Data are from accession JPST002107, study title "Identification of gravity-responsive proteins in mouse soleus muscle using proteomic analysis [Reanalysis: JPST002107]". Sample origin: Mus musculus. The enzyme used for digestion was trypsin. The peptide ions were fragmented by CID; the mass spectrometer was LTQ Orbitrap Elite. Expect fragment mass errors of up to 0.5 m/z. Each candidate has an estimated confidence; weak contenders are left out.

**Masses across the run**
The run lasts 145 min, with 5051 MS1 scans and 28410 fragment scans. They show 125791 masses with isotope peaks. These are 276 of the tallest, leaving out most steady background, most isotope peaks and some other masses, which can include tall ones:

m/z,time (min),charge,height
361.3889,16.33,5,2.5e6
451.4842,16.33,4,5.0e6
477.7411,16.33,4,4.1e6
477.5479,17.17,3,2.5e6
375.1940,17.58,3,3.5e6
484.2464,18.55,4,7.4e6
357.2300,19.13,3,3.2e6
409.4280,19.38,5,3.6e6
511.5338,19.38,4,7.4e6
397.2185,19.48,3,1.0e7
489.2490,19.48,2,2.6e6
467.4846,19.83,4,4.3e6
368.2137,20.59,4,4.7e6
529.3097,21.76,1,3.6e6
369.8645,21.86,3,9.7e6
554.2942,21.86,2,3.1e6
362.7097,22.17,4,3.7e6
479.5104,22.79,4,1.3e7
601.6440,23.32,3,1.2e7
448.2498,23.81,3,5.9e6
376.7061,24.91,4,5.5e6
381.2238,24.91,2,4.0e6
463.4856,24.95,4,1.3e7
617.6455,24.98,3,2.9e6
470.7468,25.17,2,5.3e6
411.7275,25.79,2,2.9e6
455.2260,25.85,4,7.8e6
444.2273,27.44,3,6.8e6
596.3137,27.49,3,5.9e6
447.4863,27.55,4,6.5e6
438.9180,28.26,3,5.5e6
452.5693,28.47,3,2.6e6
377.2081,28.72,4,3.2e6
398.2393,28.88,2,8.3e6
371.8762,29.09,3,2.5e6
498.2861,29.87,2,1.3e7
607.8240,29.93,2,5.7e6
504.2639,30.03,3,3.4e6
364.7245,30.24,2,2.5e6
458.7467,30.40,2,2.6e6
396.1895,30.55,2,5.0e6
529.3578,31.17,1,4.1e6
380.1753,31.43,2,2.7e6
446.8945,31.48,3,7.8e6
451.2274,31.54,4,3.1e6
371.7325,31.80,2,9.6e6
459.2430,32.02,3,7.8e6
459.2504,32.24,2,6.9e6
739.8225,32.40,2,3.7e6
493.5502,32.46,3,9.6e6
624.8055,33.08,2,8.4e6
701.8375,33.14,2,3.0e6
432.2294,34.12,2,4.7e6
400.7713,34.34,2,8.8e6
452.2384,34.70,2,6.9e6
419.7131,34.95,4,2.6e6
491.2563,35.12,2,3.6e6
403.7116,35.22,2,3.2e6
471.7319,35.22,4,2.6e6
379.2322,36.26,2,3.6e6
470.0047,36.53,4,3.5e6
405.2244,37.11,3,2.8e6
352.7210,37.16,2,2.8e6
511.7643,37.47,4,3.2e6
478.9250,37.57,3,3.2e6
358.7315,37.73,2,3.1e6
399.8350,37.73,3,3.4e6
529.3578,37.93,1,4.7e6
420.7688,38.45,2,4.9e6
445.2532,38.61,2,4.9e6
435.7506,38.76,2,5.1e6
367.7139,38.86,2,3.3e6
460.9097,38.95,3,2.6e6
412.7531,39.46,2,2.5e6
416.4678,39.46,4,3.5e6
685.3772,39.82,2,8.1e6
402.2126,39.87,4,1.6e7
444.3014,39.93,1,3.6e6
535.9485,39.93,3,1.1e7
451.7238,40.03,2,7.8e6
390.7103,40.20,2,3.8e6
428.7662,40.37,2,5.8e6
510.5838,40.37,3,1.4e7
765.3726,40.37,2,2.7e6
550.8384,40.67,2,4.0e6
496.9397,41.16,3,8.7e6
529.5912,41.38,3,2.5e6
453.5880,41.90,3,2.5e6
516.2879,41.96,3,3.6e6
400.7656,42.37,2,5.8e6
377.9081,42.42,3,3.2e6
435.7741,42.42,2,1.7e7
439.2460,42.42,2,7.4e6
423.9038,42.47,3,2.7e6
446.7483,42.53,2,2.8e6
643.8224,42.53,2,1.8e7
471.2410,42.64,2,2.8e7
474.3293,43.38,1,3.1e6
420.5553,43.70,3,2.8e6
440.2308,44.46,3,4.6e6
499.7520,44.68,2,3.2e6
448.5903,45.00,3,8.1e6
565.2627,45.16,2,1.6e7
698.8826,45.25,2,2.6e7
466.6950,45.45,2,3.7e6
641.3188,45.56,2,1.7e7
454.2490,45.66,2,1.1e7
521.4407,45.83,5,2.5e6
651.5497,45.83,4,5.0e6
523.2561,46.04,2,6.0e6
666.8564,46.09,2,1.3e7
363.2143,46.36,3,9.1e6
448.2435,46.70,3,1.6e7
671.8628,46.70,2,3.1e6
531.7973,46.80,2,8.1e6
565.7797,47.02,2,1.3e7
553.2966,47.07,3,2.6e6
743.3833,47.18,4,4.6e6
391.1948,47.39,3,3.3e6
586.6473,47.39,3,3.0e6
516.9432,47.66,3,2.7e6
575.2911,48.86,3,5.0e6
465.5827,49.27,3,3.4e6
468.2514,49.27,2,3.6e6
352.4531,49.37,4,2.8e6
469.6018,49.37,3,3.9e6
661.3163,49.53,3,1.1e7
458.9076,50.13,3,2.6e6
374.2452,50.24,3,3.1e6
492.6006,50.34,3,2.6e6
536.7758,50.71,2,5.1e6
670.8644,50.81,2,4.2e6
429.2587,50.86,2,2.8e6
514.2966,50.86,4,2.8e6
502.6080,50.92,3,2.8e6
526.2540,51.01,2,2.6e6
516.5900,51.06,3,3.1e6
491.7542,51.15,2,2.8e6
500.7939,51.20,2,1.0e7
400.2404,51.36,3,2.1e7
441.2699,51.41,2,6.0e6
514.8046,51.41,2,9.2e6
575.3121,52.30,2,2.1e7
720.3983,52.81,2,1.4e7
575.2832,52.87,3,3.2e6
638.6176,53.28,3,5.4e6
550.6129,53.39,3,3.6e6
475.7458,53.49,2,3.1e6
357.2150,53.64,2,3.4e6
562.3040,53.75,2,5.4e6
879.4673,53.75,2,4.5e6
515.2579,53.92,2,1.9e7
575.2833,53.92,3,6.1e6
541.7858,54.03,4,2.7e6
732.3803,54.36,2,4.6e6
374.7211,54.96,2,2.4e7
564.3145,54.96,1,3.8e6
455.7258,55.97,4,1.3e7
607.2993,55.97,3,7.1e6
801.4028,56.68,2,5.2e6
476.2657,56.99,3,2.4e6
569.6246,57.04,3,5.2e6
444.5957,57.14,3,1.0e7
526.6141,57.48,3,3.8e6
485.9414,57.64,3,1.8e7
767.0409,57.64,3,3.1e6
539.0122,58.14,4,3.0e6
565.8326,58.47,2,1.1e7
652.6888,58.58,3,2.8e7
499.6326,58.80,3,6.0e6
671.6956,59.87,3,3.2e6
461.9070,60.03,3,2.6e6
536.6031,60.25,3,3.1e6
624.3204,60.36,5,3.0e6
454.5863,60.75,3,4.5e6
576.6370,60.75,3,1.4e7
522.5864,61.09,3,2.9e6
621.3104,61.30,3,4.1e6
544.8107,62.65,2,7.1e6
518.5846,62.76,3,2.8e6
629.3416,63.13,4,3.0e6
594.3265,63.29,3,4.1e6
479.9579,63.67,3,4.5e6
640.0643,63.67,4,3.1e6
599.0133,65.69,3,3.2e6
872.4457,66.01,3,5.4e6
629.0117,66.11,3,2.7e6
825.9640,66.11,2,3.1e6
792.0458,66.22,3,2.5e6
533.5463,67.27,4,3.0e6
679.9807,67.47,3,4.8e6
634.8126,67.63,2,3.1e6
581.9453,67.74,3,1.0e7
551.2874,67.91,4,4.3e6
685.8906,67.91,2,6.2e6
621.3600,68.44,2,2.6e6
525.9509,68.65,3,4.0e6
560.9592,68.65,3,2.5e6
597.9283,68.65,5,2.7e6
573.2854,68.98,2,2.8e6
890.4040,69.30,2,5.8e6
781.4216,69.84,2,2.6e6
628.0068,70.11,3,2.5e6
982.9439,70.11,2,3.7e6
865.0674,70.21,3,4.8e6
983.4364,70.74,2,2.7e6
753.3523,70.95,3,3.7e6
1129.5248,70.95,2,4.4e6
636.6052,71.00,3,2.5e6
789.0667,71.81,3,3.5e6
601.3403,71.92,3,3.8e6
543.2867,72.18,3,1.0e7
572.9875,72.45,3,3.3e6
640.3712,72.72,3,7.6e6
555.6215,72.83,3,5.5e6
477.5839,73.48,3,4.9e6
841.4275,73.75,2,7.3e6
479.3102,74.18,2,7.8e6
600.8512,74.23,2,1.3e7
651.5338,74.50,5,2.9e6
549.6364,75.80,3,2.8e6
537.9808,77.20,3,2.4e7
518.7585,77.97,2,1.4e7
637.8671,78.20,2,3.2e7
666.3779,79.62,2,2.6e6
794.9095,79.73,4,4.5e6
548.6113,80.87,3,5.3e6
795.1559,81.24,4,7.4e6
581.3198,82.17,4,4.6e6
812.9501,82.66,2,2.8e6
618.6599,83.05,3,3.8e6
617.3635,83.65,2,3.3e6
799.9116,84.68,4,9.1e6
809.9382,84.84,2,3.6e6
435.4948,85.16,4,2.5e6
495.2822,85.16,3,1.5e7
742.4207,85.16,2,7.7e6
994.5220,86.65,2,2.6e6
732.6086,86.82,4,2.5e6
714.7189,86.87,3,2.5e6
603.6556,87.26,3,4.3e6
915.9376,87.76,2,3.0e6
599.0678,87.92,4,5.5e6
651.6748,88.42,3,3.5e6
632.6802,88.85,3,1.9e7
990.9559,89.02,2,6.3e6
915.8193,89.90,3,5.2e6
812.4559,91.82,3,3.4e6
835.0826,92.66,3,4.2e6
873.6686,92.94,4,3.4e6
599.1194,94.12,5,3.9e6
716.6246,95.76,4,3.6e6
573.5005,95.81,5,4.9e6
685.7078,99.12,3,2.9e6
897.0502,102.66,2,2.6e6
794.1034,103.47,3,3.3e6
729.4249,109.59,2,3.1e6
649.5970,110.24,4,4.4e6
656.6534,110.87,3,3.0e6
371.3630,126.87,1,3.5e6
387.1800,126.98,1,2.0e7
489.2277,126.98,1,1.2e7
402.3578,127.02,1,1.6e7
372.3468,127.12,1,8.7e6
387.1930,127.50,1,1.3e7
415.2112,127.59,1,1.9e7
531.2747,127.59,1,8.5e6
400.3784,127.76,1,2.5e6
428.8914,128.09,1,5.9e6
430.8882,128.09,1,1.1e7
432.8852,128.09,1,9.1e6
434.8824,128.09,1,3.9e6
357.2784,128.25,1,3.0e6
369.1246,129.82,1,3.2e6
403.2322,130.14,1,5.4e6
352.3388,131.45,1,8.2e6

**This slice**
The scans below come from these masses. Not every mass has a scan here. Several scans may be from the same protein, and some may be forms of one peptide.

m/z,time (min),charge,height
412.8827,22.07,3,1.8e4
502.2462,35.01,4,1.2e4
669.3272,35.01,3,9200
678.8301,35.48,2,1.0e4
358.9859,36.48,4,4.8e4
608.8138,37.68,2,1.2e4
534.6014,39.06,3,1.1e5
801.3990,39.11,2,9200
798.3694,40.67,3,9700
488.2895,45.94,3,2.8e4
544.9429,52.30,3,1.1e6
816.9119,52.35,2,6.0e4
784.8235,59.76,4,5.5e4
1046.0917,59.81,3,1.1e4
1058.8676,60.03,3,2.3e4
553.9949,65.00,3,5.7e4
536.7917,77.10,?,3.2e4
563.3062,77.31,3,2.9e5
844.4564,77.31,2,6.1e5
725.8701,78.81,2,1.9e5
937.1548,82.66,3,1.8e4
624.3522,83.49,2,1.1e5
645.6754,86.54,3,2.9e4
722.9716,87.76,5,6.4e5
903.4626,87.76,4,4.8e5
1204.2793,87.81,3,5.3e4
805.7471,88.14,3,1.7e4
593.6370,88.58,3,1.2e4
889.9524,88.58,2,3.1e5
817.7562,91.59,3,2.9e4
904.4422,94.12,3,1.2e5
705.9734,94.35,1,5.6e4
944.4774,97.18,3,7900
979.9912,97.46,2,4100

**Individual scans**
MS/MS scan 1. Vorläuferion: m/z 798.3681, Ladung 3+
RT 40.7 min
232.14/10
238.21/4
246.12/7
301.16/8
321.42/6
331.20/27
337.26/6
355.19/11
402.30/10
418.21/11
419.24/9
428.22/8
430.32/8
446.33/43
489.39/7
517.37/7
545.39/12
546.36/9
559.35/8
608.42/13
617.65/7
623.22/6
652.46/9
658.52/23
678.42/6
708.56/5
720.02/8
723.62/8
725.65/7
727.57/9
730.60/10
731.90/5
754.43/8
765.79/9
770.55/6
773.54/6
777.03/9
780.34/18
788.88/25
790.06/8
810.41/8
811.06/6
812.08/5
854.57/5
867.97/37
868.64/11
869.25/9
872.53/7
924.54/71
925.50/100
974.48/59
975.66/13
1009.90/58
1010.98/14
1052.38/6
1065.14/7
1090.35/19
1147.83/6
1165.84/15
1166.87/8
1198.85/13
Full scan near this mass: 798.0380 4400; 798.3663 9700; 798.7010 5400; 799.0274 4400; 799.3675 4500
Suggested sequence: VDC[Carbamidomethyl]AVLDC[Carbamidomethyl]EDGVAENKKNEAR via the M+1 peak [moderate]
Identified fragments: 924.54 y16²⁺; 1009.90 y18²⁺ or b18²⁺; 446.33 b4; 867.97 y15²⁺; 658.52 b6; 608.42 y11²⁺; 545.39 b5; 418.21 a4; 730.60 y13²⁺; 727.57 y6-H2O; 430.32 y7²⁺; 428.22 b4-H2O; 810.41 y14²⁺; 246.12 y2; 489.39 y4; 517.37 a5; 1065.14 b19-H2O²⁺; 773.54 b7

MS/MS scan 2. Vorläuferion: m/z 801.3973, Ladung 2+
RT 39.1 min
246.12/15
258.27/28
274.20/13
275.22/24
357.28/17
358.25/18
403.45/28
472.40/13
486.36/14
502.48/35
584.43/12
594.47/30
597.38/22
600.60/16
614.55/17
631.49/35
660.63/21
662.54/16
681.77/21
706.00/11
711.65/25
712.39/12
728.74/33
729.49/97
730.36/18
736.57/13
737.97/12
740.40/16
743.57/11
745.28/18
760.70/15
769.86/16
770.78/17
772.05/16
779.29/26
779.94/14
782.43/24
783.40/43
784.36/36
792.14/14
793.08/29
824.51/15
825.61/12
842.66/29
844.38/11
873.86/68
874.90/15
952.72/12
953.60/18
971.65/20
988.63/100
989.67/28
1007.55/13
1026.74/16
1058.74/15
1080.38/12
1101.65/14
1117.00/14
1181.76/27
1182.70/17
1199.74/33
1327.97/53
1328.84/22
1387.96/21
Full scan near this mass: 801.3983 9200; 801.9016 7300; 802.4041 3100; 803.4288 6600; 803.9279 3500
Suggested sequence: [Gln->pyro-Glu]-QEMNKDLEEVKQK [very high]
Identified fragments: 988.63 y8; 729.49 b6; 873.86 y7; 1327.97 b11; 502.48 y4; 631.49 y5; 1199.74 b10; 728.74 b12²⁺; 842.66 b7; 258.27 y2-NH3; 403.45 y3; 989.67 y8 iso1; 1181.76 b10-H2O; 275.22 y2; 1328.84 b11 iso1; 597.38 b5-NH3; 681.77 y11²⁺; 971.65 b8; 730.36 b6 iso1; 953.60 b8-H2O; 614.55 b5 or y5-NH3; 600.60 b10²⁺; 874.90 y7 iso1; 760.70 y6; 824.51 b7-H2O; 486.36 b4; 1117.00 y9; 712.39 b6-NH3; 743.57 y6-NH3

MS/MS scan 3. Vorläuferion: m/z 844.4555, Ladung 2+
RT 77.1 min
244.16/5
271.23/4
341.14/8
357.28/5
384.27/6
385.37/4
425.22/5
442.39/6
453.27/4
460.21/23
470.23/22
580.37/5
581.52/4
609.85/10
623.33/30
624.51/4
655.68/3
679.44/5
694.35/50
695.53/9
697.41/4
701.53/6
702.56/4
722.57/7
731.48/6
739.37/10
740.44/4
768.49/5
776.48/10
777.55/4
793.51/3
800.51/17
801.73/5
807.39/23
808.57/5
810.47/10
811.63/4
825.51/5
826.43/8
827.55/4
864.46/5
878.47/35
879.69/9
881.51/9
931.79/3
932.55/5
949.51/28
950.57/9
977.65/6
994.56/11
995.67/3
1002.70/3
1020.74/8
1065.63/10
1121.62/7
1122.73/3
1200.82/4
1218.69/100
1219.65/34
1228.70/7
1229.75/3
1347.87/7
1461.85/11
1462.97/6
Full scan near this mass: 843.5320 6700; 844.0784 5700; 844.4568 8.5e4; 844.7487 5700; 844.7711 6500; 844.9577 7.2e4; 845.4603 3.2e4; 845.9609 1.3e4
Suggested sequence: IINEPTAAAIAYGLDR [very high]
Identified fragments: 1218.69 y12; 694.35 y6; 878.47 y8; 1219.65 y12 iso1; 623.33 y5; 949.51 y9; 807.39 y7; 460.21 y4; 470.23 b4; 994.56 b10; 1461.85 y14; 810.47 b8; 739.37 b7; 609.85 y12²⁺; 1065.63 b11; 950.57 y9 iso1; 881.51 b9; 695.53 y6 iso1; 1020.74 y10; 341.14 b3; 1228.70 b12; 1121.62 y11; 731.48 y14²⁺; 977.65 b10-NH3; 1462.97 y14 iso1; 932.55 y9-NH3; 808.57 y7 iso1; 864.46 b9-NH3; 624.51 y5 iso1; 453.27 b4-NH3; 740.44 b7 iso1; 811.63 b8 iso1; 1229.75 b12 iso1; 1122.73 y11 iso1; 995.67 b10 iso1; 793.51 b8-NH3

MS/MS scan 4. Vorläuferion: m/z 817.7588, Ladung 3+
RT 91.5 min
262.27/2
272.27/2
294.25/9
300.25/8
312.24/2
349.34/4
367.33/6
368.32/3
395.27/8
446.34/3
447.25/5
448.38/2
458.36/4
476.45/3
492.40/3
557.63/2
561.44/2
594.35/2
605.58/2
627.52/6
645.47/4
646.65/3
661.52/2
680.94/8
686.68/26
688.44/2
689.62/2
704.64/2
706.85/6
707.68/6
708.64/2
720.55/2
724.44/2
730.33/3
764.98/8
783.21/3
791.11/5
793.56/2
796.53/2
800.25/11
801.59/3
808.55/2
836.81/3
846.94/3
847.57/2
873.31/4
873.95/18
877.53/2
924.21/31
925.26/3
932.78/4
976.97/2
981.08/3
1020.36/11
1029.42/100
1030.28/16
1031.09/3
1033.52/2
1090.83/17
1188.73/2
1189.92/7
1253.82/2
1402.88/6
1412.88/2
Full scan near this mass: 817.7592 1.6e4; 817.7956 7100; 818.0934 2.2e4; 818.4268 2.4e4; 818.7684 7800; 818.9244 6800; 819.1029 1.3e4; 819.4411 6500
Suggested sequence: [Gln->pyro-Glu]-QGLLPLTFADPSDYNKIHPVDK [very high]
Identified fragments: 1029.42 y18²⁺; 924.21 y16²⁺; 686.68 y18³⁺; 800.25 y14²⁺; 1020.36 y18-H2O²⁺; 395.27 b4; 706.85 y12²⁺; 458.36 y4; 492.40 b5; 688.44 b7-H2O; 262.27 y2; 808.55 b15²⁺; 1412.88 y12; 605.58 b6

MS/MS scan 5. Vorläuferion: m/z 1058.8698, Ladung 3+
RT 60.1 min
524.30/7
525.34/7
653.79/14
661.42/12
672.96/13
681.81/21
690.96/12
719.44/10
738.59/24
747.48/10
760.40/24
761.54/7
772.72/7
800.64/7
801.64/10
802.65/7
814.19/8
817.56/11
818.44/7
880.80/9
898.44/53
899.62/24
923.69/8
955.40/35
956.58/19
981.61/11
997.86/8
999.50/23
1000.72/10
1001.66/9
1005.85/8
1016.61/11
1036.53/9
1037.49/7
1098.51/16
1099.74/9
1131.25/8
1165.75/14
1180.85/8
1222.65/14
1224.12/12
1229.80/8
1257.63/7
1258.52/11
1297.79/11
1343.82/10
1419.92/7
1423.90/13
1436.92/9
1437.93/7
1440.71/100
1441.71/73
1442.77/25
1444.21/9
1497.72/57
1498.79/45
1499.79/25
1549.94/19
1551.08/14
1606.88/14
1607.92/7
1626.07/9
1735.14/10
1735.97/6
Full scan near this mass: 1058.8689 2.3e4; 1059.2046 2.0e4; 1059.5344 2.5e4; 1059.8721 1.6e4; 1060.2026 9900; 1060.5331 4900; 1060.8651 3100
Suggested sequence: none found

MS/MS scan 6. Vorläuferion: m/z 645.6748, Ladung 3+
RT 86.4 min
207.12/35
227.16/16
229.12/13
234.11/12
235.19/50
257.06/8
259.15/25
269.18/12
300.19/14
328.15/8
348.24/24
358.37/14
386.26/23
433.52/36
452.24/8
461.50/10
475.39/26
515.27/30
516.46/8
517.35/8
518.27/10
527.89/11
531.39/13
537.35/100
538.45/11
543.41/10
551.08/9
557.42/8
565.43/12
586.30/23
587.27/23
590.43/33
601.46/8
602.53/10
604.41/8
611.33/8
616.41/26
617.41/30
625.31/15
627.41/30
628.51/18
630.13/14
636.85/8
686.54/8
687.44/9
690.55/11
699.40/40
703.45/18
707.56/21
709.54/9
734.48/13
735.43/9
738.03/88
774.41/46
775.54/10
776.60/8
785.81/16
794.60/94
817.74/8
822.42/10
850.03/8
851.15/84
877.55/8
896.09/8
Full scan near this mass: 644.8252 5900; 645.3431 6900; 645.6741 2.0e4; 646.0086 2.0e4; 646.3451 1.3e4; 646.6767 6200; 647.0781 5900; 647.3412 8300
Suggested sequence: YAIIGADLRDLSELEEK [very high]
Identified fragments: 794.60 y14²⁺; 738.03 y13²⁺; 851.15 y15²⁺; 235.19 b2; 207.12 a2; 616.41 y10²⁺; 259.15 y2-NH3; 348.24 b3; 734.48 y6; 518.27 y4 or b5; 709.54 y12²⁺ or b13²⁺; 601.46 b11²⁺; 686.54 b7-H2O

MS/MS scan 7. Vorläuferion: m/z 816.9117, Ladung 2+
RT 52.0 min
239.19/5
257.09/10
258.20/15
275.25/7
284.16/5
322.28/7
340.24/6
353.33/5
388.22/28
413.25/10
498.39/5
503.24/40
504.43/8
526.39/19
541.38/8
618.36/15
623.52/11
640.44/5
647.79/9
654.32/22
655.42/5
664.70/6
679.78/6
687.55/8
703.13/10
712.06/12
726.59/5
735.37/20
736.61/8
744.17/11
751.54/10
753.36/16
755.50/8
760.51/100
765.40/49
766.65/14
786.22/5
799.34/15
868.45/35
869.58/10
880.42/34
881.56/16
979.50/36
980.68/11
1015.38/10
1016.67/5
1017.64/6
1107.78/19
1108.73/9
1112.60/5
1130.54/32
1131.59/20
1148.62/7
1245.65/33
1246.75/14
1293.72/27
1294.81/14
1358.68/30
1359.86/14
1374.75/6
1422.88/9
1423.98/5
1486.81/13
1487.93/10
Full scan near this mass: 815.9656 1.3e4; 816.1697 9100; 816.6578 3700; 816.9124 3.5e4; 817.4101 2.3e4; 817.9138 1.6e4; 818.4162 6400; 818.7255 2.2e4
Suggested sequence: IPEGEKVDFDDIQK [very high]
Identified fragments: 760.51 y13²⁺; 765.40 y6; 503.24 y4; 979.50 y8; 868.45 b8; 880.42 y7; 1245.65 b11; 1130.54 b10; 1358.68 b12; 388.22 y3; 1293.72 y11; 654.32 b6; 1131.59 b10 iso1; 1107.78 y9; 526.39 b5; 881.56 y7 iso1; 753.36 b7; 618.36 y5; 258.20 y2-NH3; 1294.81 y11 iso1; 1359.86 b12 iso1; 1246.75 b11 iso1; 1486.81 b13; 712.06 y12²⁺; 623.52 b11²⁺; 744.17 b13²⁺; 980.68 y8 iso1; 869.58 b8 iso1; 751.54 y13-H2O²⁺; 257.09 y2-H2O; 1487.93 b13 iso1; 1015.38 b9; 647.79 y11²⁺; 1422.88 y12; 1108.73 y9 iso1; 504.43 y4 iso1; 322.28 b3-H2O; 275.25 y2; 340.24 b3; 1112.60 b10-H2O; 498.39 a5; 1423.98 y12 iso1; 655.42 b6 iso1

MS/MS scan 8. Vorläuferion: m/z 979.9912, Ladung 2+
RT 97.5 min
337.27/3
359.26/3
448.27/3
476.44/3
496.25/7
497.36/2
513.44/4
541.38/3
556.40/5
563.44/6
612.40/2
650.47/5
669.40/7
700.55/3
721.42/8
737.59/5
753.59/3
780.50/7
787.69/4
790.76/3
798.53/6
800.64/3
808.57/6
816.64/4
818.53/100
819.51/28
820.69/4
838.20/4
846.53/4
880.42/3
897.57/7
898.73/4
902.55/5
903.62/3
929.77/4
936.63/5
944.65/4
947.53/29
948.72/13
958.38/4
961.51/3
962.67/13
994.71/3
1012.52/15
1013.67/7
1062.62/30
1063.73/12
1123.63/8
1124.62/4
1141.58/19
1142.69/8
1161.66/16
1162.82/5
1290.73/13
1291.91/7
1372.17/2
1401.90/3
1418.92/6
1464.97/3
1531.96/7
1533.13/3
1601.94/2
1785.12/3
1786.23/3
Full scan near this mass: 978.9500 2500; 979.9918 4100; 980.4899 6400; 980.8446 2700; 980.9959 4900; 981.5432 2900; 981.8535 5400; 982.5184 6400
Suggested sequence: GPLC[Carbamidomethyl]LQEVDEPPQHALR [very high]
Identified fragments: 818.53 y7; 1062.62 y9; 947.53 y8; 819.51 y7 iso1; 1141.58 b10; 1161.66 y10; 1012.52 b9; 1290.73 y11; 948.72 y8 iso1; 1063.73 y9 iso1; 1142.69 b10 iso1; 1123.63 b10-H2O; 721.42 y6; 897.57 b8; 780.50 b7-H2O; 669.40 b6; 496.25 y4; 1291.91 y11 iso1; 1531.96 y13; 1013.67 b9 iso1; 798.53 b7; 1162.82 y10 iso1; 513.44 a5; 846.53 y14²⁺; 898.73 b8 iso1; 541.38 b5; 880.42 b8-NH3; 359.26 y3; 1533.13 y13 iso1; 497.36 y4 iso1

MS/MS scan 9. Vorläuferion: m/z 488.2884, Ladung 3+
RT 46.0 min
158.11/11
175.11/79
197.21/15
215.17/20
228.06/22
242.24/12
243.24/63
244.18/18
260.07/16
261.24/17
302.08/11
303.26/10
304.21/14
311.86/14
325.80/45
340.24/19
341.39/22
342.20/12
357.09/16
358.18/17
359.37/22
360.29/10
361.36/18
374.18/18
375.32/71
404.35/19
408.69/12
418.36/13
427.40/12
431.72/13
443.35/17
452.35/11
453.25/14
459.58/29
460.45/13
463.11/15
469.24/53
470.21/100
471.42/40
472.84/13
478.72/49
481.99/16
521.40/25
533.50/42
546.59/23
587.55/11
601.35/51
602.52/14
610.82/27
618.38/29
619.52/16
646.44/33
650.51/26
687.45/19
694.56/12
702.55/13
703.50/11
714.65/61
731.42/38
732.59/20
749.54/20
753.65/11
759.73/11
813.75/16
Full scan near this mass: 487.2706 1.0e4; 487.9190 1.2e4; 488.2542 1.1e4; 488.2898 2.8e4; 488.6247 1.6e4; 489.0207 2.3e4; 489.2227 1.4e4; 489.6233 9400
Suggested sequence: [Carbamidomethyl]-GIRHEVININLK [low]; else GIRH[Carbamidomethyl]EVININLK [very low]
Identified fragments (top candidate): 375.32 b6²⁺; 714.65 y6; 601.35 y5; 325.80 b5²⁺; 618.38 y10²⁺; 650.51 b5; 521.40 b4; 749.54 b6; 374.18 y3; 261.24 b4²⁺; 813.75 y7

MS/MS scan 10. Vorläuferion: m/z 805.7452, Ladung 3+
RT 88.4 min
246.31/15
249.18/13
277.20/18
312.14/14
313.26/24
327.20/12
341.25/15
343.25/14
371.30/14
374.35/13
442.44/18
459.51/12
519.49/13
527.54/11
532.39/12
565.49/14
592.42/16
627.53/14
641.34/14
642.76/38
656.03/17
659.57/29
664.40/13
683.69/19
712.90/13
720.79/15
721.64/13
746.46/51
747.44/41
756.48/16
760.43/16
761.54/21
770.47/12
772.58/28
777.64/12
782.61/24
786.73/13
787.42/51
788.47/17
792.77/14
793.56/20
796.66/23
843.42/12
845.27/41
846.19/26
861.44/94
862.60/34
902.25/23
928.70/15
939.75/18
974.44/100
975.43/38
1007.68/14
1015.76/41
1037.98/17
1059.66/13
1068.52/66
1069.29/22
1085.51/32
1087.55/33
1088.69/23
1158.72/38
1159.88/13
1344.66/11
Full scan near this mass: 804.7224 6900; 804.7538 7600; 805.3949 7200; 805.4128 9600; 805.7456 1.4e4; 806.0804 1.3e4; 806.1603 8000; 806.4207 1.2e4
Suggested sequence: RQNKDLMELQALIDSHFEAR via the M+1 peak [moderate]; else RQN[Deamidated]KDLMELQALIDSHFEAR [very low]
Identified fragments (top candidate): 974.44 y8; 861.44 y7; 746.46 y6; 1015.76 b8; 1158.72 y10; 975.43 y8 iso1; 862.60 y7 iso1; 1087.55 y9; 1085.51 b18²⁺; 659.57 y5; 1088.69 y9 iso1; 246.31 y2; 371.30 a3; 641.34 y5-H2O; 1159.88 y10 iso1; 664.40 b11²⁺; 843.42 y7-H2O; 777.64 b13²⁺; 527.54 b4

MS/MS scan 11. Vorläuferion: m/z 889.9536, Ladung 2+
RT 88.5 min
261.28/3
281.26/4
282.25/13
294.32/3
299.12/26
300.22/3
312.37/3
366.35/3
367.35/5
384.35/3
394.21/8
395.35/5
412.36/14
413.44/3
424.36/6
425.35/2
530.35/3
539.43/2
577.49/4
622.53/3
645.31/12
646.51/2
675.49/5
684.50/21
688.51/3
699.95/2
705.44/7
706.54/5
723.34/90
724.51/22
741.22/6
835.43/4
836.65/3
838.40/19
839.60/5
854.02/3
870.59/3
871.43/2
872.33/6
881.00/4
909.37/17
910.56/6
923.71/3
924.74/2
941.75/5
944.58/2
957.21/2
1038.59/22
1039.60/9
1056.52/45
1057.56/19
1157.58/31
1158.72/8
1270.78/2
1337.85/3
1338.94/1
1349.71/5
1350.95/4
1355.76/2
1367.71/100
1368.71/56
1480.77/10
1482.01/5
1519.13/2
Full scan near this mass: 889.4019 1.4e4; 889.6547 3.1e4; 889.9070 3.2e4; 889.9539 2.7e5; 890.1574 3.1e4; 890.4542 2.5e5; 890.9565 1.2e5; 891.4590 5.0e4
Suggested sequence: QGLLPLTFADPSDYNK [very high]
Identified fragments: 1367.71 y12; 723.34 y6; 1368.71 y12 iso1; 1056.52 y9; 1157.58 y10; 299.12 b3; 1038.59 b10-H2O; 724.51 y6 iso1; 684.50 y12²⁺; 838.40 y7; 1057.56 y9 iso1; 909.37 y8; 412.36 b4; 282.25 b3-NH3; 1480.77 y13; 394.21 b4-H2O; 1158.72 y10 iso1; 910.56 y8 iso1; 424.36 y3; 839.60 y7 iso1; 1349.71 y12-H2O; 881.00 precursor-H2O²⁺; 281.26 b3-H2O; 870.59 b8; 261.28 y2; 923.71 b9-H2O; 413.44 b4 iso1; 1337.85 b13-H2O; 384.35 a4; 622.53 b6; 1355.76 b13; 425.35 y3 iso1; 924.74 b9-H2O iso1; 1338.94 b13-H2O iso1

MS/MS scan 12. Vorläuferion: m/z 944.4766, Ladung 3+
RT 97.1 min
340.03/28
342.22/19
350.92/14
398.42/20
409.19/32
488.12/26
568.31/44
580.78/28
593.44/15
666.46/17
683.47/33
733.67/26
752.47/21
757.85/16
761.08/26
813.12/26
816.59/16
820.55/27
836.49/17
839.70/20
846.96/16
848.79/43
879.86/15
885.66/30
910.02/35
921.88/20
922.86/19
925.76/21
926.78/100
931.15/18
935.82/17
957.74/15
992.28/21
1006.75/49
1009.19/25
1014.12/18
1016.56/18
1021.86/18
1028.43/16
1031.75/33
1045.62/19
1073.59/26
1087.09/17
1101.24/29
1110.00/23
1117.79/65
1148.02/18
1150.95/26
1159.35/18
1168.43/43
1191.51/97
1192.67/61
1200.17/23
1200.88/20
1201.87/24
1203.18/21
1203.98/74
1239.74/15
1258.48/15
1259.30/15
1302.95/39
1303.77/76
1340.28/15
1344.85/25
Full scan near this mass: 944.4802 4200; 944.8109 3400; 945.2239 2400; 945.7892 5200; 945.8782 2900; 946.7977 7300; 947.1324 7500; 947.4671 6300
Suggested sequence: ILAQATSDLVNAIKADAEGESDLENSR via the M+1 peak [moderate]; else ILAQATSDLVN[Deamidated]AIKADAEGESDLENSR [very low]
Identified fragments (top candidate): 1006.75 y9; 848.79 b17²⁺; 1302.95 y25²⁺; 910.02 y17²⁺; 820.55 y7; 813.12 b16²⁺; 733.67 y6; 761.08 y14²⁺; 1203.18 y23²⁺

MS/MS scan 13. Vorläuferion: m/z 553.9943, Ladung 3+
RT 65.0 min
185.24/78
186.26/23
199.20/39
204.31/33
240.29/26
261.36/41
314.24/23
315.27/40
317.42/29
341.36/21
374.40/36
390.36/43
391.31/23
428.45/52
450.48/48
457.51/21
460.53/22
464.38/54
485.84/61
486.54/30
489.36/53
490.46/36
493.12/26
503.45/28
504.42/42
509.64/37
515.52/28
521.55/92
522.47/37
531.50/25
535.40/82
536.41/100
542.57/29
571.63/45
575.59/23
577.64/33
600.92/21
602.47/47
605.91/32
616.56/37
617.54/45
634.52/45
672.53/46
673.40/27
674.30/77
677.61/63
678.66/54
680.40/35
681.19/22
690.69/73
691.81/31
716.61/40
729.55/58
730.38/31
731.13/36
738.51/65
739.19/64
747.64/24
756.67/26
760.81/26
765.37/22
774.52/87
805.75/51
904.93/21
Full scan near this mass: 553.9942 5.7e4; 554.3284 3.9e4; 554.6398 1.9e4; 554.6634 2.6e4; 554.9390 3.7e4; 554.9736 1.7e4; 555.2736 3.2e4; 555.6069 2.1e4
Suggested sequence: LAEKEK[Carbamidomethyl]VDLLFLGK [very low]; else LAEK[Carbamidomethyl]EKVDLLFLGK [very low]; else LAEKE[Carbamidomethyl]KVDLLFLGK [very low]
Identified fragments (top candidate): 185.24 b2; 674.30 y11²⁺; 690.69 y6; 485.84 b8²⁺; 464.38 y4; 428.45 b7²⁺; 805.75 y7; 672.53 b11²⁺ or y6-H2O; 571.63 b5; 577.64 y5; 204.31 y2; 691.81 y6 iso1; 542.57 b9²⁺; 317.42 y3; 756.67 b6; 493.12 y12³⁺; 314.24 b3; 765.37 y13-H2O²⁺; 904.93 y8

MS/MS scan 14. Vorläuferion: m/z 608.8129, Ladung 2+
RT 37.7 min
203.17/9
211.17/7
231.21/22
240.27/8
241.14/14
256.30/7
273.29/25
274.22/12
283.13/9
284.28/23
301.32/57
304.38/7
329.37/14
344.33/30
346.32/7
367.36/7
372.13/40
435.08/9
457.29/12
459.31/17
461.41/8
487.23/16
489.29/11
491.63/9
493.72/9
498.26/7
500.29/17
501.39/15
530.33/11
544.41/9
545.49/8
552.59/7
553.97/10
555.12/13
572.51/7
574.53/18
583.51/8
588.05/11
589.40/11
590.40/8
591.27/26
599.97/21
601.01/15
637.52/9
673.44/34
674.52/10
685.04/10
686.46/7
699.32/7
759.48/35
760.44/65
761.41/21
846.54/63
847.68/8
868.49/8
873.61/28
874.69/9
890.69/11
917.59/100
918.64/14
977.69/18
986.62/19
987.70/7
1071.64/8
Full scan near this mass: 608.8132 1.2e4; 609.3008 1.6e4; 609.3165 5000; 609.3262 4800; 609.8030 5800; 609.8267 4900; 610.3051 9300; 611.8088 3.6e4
Suggested sequence: TELLSGEGTGPR [very high]
Identified fragments: 760.44 y8; 673.44 y7; 344.33 b3; 873.61 y9; 231.21 b2; 761.41 y8 iso1; 599.97 precursor-H2O²⁺; 986.62 y10; 487.23 y5; 329.37 y3; 457.29 b4; 674.52 y7 iso1; 203.17 a2; 544.41 b5; 874.69 y9 iso1; 583.51 b6-H2O; 987.70 y10 iso1

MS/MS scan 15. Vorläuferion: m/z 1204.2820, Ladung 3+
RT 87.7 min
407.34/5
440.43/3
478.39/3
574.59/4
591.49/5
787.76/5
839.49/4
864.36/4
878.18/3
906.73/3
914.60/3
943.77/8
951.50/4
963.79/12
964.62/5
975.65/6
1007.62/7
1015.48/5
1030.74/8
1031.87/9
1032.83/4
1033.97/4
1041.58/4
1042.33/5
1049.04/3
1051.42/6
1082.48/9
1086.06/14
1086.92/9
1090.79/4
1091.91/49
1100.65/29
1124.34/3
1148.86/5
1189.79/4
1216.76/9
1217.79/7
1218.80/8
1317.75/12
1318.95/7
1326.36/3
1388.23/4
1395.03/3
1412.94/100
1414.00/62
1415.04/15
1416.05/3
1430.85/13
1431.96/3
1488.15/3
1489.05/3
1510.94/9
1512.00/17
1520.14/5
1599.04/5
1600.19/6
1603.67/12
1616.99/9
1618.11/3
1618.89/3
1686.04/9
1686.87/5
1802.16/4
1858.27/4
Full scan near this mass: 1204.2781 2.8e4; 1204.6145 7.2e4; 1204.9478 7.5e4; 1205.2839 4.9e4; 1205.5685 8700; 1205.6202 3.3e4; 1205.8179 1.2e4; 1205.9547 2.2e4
Suggested sequence: LGVHALSC[Carbamidomethyl]HGWVLGEHGDSSVPVWSGVNVAGVSLK [very high]
Identified fragments: 1412.94 y14; 1414.00 y14 iso1; 1512.00 y15; 1430.85 b13; 1317.75 b12; 963.79 b18²⁺; 1216.76 y12; 1686.04 y17; 1616.99 b15; 943.77 y10; 1030.74 y11; 1218.80 b11; 1217.79 y12 iso1; 975.65 b9; 1600.19 y16 iso1; 591.49 b6; 1148.86 b22²⁺; 1686.87 y17 iso1; 1599.04 y16; 407.34 b4; 574.59 y6; 1041.58 b20-H2O²⁺; 478.39 b5; 1618.11 b15 iso1; 1431.96 b13 iso1

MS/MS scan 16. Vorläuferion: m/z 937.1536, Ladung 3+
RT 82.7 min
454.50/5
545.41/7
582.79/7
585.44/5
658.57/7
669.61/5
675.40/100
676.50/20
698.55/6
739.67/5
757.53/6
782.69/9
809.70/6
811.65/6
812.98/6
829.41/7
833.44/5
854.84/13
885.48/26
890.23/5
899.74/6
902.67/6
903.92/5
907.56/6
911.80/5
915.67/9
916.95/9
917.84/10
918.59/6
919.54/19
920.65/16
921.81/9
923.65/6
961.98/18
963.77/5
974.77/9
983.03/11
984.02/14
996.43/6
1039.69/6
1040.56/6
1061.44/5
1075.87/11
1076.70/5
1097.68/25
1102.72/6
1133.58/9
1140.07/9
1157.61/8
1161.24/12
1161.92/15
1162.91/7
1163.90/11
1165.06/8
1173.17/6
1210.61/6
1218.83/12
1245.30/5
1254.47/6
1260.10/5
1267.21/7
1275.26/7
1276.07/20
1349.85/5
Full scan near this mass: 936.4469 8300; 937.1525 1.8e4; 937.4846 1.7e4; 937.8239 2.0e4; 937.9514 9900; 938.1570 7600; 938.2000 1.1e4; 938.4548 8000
Suggested sequence: IFNNGADLSGITEENAPLK[Carbamyl]LSQAVHK [very low]
Identified fragments: 854.84 y15²⁺; 1161.24 y22²⁺; 1163.90 y10; 983.03 y18²⁺; 782.69 y7; 1165.06 y10 iso1; 1275.26 y24²⁺; 1039.69 y19²⁺; 1102.72 b11; 739.67 y13²⁺

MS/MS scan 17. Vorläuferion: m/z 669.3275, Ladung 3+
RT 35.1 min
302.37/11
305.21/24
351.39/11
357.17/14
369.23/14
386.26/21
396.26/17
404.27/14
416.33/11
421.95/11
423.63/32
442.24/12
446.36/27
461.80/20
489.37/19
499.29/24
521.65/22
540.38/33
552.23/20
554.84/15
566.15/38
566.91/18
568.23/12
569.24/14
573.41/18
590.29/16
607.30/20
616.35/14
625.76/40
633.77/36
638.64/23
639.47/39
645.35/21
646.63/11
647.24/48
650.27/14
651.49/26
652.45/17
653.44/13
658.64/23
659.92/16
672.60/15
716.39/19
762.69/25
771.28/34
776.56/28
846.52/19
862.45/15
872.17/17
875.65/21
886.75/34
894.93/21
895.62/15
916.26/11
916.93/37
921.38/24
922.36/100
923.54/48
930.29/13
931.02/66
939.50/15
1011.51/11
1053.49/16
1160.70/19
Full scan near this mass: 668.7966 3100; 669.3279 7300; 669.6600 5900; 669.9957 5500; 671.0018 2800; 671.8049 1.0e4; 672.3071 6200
Suggested sequence: SSDRERDGVEVLPTC[Carbamidomethyl]SAK [very high]
Identified fragments: 566.15 y5 or b10²⁺; 916.93 y16²⁺; 771.28 b14²⁺; 423.63 b7²⁺; 776.56 y7; 446.36 b4; 762.69 b14-H2O²⁺; 305.21 y3; 638.64 y12²⁺; 875.65 y8; 894.93 b16²⁺; 716.39 y13²⁺; 1160.70 y11; 846.52 b7; 672.60 b12²⁺

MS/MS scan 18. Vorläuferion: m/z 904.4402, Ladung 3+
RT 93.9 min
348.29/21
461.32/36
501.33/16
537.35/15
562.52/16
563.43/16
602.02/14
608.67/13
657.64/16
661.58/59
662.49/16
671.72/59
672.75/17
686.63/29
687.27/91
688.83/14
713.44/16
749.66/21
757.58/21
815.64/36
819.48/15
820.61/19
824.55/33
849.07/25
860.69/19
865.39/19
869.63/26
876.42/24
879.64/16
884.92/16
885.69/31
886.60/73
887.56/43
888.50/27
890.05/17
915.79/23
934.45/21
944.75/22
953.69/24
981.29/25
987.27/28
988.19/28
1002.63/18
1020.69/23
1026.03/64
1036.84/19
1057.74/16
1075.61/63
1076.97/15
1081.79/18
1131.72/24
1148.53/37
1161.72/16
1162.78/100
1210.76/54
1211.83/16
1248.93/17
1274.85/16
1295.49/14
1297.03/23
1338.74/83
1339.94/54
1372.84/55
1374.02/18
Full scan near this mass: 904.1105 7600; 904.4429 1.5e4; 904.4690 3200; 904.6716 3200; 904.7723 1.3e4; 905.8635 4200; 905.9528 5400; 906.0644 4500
Suggested sequence: YVWLVYEQEQPLSC[Carbamidomethyl]DEPILSNK via the M+1 peak [low]; else YVWLVYEQEQ[Deamidated]PLSC[Carbamidomethyl]DEPILSNK [very low]; else YVWLVYEQ[Deamidated]EQPLSC[Carbamidomethyl]DEPILSNK [very low]
Identified fragments (top candidate): 1162.78 y10; 687.27 y12²⁺; 1338.74 b10; 1075.61 y9; 671.72 y6; 661.58 b5; 1372.84 y12; 1210.76 b9; 1339.94 b10 iso1; 815.64 y14²⁺; 461.32 y4; 824.55 b6; 953.69 b7; 1131.72 y19²⁺; 915.79 y8; 1020.69 b16²⁺; 348.29 y3; 1374.02 y12 iso1; 1081.79 b8; 672.75 y6 iso1; 662.49 b5 iso1; 1057.74 y9-H2O; 562.52 b4; 1211.83 b9 iso1; 879.64 y15²⁺

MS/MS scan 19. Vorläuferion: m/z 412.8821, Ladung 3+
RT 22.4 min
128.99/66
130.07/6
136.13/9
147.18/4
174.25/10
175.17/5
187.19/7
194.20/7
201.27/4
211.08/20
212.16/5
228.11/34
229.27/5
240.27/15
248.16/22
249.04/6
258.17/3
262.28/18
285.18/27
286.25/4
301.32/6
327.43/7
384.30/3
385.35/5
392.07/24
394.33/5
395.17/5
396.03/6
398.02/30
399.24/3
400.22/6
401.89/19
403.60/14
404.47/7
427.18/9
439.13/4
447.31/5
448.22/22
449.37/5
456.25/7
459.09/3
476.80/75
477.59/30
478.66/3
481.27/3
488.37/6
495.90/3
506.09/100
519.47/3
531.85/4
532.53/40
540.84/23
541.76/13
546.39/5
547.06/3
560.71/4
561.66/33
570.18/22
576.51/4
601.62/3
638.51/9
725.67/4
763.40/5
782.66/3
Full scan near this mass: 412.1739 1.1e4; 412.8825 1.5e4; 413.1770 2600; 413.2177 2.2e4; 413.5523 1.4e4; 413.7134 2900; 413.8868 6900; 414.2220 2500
Suggested sequence: [Carbamidomethyl]-VQVNYKGESR [moderate]
Identified fragments: 476.80 y8²⁺; 128.99 a1; 285.18 b2; 540.84 y9²⁺; 448.22 y4; 262.28 y2; 136.13 imm. Y; 427.18 y7²⁺; 488.37 b8²⁺; 449.37 y4 iso1; 384.30 b3; 481.27 b4-NH3

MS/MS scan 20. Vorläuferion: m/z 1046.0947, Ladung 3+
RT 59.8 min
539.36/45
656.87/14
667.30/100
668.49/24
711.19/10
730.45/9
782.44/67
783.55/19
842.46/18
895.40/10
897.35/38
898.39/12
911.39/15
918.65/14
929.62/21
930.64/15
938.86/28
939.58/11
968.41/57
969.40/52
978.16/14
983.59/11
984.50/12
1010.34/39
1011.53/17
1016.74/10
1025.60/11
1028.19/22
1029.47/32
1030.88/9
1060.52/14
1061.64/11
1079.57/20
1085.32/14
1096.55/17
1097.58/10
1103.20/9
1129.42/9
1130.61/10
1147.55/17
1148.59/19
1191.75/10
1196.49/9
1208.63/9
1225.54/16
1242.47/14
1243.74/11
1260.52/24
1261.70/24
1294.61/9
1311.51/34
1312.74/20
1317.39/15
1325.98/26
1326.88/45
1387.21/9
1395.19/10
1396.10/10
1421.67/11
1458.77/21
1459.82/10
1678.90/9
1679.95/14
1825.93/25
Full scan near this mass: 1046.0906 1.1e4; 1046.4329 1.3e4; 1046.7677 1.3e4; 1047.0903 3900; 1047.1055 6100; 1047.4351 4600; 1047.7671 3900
Suggested sequence: STC[Carbamidomethyl]HNQNSMSIC[Carbamidomethyl]EEFSQQADDKGC[Carbamidomethyl]FR [very high]
Identified fragments: 667.30 y5; 782.44 y6; 968.41 y8; 539.36 y4; 897.35 y7; 1311.51 y11; 938.86 y15²⁺; 1325.98 y22²⁺; 1825.93 b15; 668.49 y5 iso1; 1260.52 b11; 1261.70 b11 iso1; 929.62 b8; 1458.77 y12; 1079.57 y9-NH3; 783.55 y6 iso1; 842.46 b7; 1096.55 y9; 1147.55 b10; 930.64 b8 iso1; 911.39 b8-H2O; 1060.52 b9; 1085.32 b18²⁺; 898.39 y7 iso1; 1061.64 b9 iso1; 983.59 y24³⁺; 711.19 b12²⁺ or b6-NH3; 1097.58 y9 iso1; 1459.82 y12 iso1; 1294.61 y11-NH3; 1129.42 b10-H2O

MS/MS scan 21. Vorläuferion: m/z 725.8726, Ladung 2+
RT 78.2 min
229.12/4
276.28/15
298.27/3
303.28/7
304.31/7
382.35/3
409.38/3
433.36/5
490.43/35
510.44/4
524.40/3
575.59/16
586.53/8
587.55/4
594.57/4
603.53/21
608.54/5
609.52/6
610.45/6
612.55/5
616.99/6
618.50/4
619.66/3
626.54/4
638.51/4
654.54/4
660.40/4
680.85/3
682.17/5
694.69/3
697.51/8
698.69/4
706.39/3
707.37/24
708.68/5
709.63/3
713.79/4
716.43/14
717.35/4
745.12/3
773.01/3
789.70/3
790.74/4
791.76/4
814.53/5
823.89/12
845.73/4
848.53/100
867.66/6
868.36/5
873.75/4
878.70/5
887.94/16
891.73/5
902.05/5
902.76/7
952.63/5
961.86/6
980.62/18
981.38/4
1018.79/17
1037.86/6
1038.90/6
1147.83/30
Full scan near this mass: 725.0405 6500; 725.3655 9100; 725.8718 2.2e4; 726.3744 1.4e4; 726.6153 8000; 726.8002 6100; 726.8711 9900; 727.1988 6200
Suggested sequence: ALGFTLGMGLEADR [high]
Identified fragments: 848.53 y8; 490.43 y4 or b5; 603.53 y5 or b6; 575.59 a6; 586.53 y5-NH3 or b6-NH3

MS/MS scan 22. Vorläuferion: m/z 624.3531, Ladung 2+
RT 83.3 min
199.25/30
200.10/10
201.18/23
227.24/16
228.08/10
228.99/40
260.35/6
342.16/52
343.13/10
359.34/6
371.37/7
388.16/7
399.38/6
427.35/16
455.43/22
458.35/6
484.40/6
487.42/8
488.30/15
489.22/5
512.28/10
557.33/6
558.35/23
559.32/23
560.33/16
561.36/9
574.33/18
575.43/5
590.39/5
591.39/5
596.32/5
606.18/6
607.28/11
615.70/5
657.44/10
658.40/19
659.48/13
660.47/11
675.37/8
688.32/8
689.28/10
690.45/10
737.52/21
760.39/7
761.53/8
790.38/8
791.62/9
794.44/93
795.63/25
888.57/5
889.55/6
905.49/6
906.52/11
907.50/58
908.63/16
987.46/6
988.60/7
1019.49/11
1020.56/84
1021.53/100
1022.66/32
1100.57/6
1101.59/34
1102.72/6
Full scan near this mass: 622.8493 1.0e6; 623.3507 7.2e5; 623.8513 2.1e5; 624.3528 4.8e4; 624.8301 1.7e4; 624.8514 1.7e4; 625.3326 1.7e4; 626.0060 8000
Suggested sequence: LLFND[Carbamidomethyl]VQTLK [high]
Identified fragments: 1021.53 y8; 1101.59 b9; 1022.66 y8 iso1; 199.25 a2; 227.24 b2; 488.30 b4; 988.60 b8; 760.39 y6; 260.35 y2; 1102.72 b9 iso1

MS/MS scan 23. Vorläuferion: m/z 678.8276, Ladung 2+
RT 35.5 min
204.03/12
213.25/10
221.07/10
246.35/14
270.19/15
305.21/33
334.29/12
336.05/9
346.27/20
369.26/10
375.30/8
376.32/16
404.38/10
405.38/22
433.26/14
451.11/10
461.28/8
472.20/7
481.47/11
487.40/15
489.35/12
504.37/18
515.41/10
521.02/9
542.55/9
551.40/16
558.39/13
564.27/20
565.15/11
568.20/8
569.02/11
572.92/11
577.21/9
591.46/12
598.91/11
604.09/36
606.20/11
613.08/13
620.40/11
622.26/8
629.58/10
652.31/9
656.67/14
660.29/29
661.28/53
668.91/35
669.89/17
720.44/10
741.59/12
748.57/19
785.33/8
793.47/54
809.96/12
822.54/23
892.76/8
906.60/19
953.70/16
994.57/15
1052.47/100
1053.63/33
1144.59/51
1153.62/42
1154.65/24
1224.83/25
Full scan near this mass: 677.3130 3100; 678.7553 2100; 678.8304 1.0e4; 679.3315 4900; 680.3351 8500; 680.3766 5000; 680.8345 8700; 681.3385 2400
Suggested sequence: IVSSKDYC[Carbamidomethyl]VTAN [very high]
Identified fragments: 1052.47 b9; 793.47 b7; 1144.59 y10; 1153.62 b10; 305.21 y3; 1053.63 b9 iso1; 1154.65 b10 iso1; 564.27 y5; 487.40 a5; 204.03 y2; 572.92 y10²⁺; 369.26 b4-H2O; 213.25 b2; 404.38 y4; 515.41 b5; 622.26 y11²⁺; 568.20 b10-H2O²⁺

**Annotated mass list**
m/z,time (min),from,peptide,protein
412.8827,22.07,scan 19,[Carbamidomethyl]-VQVNYKGESR (uncertain),"Hspa1a (or a close relative), if the peptide is right"
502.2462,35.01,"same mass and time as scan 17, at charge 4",SSDRERDGVEVLPTC[Carbamidomethyl]SAK,Tacc2
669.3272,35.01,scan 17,SSDRERDGVEVLPTC[Carbamidomethyl]SAK,Tacc2
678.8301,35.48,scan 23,IVSSKDYC[Carbamidomethyl]VTAN,Ldha
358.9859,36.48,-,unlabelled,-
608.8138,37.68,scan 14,TELLSGEGTGPR,Tacc2
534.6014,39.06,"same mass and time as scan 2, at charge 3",[Gln->pyro-Glu]-QEMNKDLEEVKQK,Apoa1
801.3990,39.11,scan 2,[Gln->pyro-Glu]-QEMNKDLEEVKQK,Apoa1
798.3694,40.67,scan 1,VDC[Carbamidomethyl]AVLDC[Carbamidomethyl]EDGVAENKKNEAR via the M+1 peak (uncertain),"Clybl, if the peptide is right"
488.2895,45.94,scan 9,[Carbamidomethyl]-GIRHEVININLK (uncertain),"Gsto1 (or a close relative), if the peptide is right"
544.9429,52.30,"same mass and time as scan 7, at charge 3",IPEGEKVDFDDIQK,Tnnt3
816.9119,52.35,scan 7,IPEGEKVDFDDIQK,Tnnt3
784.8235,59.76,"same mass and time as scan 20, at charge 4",STC[Carbamidomethyl]HNQNSMSIC[Carbamidomethyl]EEFSQQADDKGC[Carbamidomethyl]FR,Pzp
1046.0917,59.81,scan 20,STC[Carbamidomethyl]HNQNSMSIC[Carbamidomethyl]EEFSQQADDKGC[Carbamidomethyl]FR,Pzp
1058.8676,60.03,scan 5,unlabelled,-
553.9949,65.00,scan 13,LAEKEK[Carbamidomethyl]VDLLFLGK (only a guess),"Etfb, if the peptide is right"
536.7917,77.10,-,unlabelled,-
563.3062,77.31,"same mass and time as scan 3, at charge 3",IINEPTAAAIAYGLDR,Hspa1a (or a close relative)
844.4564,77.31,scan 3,IINEPTAAAIAYGLDR,Hspa1a (or a close relative)
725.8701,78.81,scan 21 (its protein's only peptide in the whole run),ALGFTLGMGLEADR,Mroh2a (rests on one peptide)
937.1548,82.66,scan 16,IFNNGADLSGITEENAPLK[Carbamyl]LSQAVHK (only a guess),"Serpina1c (or a close relative), if the peptide is right"
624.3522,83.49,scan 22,LLFND[Carbamidomethyl]VQTLK,Plec
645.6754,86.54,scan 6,YAIIGADLRDLSELEEK,Lcmt1
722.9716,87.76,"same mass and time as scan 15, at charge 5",LGVHALSC[Carbamidomethyl]HGWVLGEHGDSSVPVWSGVNVAGVSLK,Ldha
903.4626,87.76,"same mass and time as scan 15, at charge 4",LGVHALSC[Carbamidomethyl]HGWVLGEHGDSSVPVWSGVNVAGVSLK,Ldha
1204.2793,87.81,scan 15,LGVHALSC[Carbamidomethyl]HGWVLGEHGDSSVPVWSGVNVAGVSLK,Ldha
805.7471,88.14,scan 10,RQNKDLMELQALIDSHFEAR via the M+1 peak (uncertain),"Tnnt3, if the peptide is right"
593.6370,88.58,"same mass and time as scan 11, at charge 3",QGLLPLTFADPSDYNK,Aco2
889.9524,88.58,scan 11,QGLLPLTFADPSDYNK,Aco2
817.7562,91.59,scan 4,[Gln->pyro-Glu]-QGLLPLTFADPSDYNKIHPVDK,Aco2
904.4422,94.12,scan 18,YVWLVYEQEQPLSC[Carbamidomethyl]DEPILSNK via the M+1 peak (modification uncertain),Pebp1
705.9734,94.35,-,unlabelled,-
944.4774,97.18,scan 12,ILAQATSDLVNAIKADAEGESDLENSR via the M+1 peak (uncertain),Tln1
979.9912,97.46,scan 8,GPLC[Carbamidomethyl]LQEVDEPPQHALR,Pebp1

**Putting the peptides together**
- Scans 4 and 11: 2 peptides of Aconitate hydratase, mitochondrial (Aco2, Q99KI0). These scans cover residues 702-723 of its 780 residues.
- Scans 8 and 18: 2 peptides of Phosphatidylethanolamine-binding protein 1 (Pebp1, P70296). These scans cover residues 10-26 and 120-141 of its 187 residues.
- Scans 14 and 17: 2 peptides of Transforming, acidic coiled-coil containing protein 2 (Tacc2, E9Q8T1). These scans cover residues 201-212 and 266-283 of its 2879 residues.
- Scans 15 and 23: 2 peptides of L-lactate dehydrogenase A chain (Ldha, P06151). These scans cover residues 77-88 and 178-212 of its 332 residues.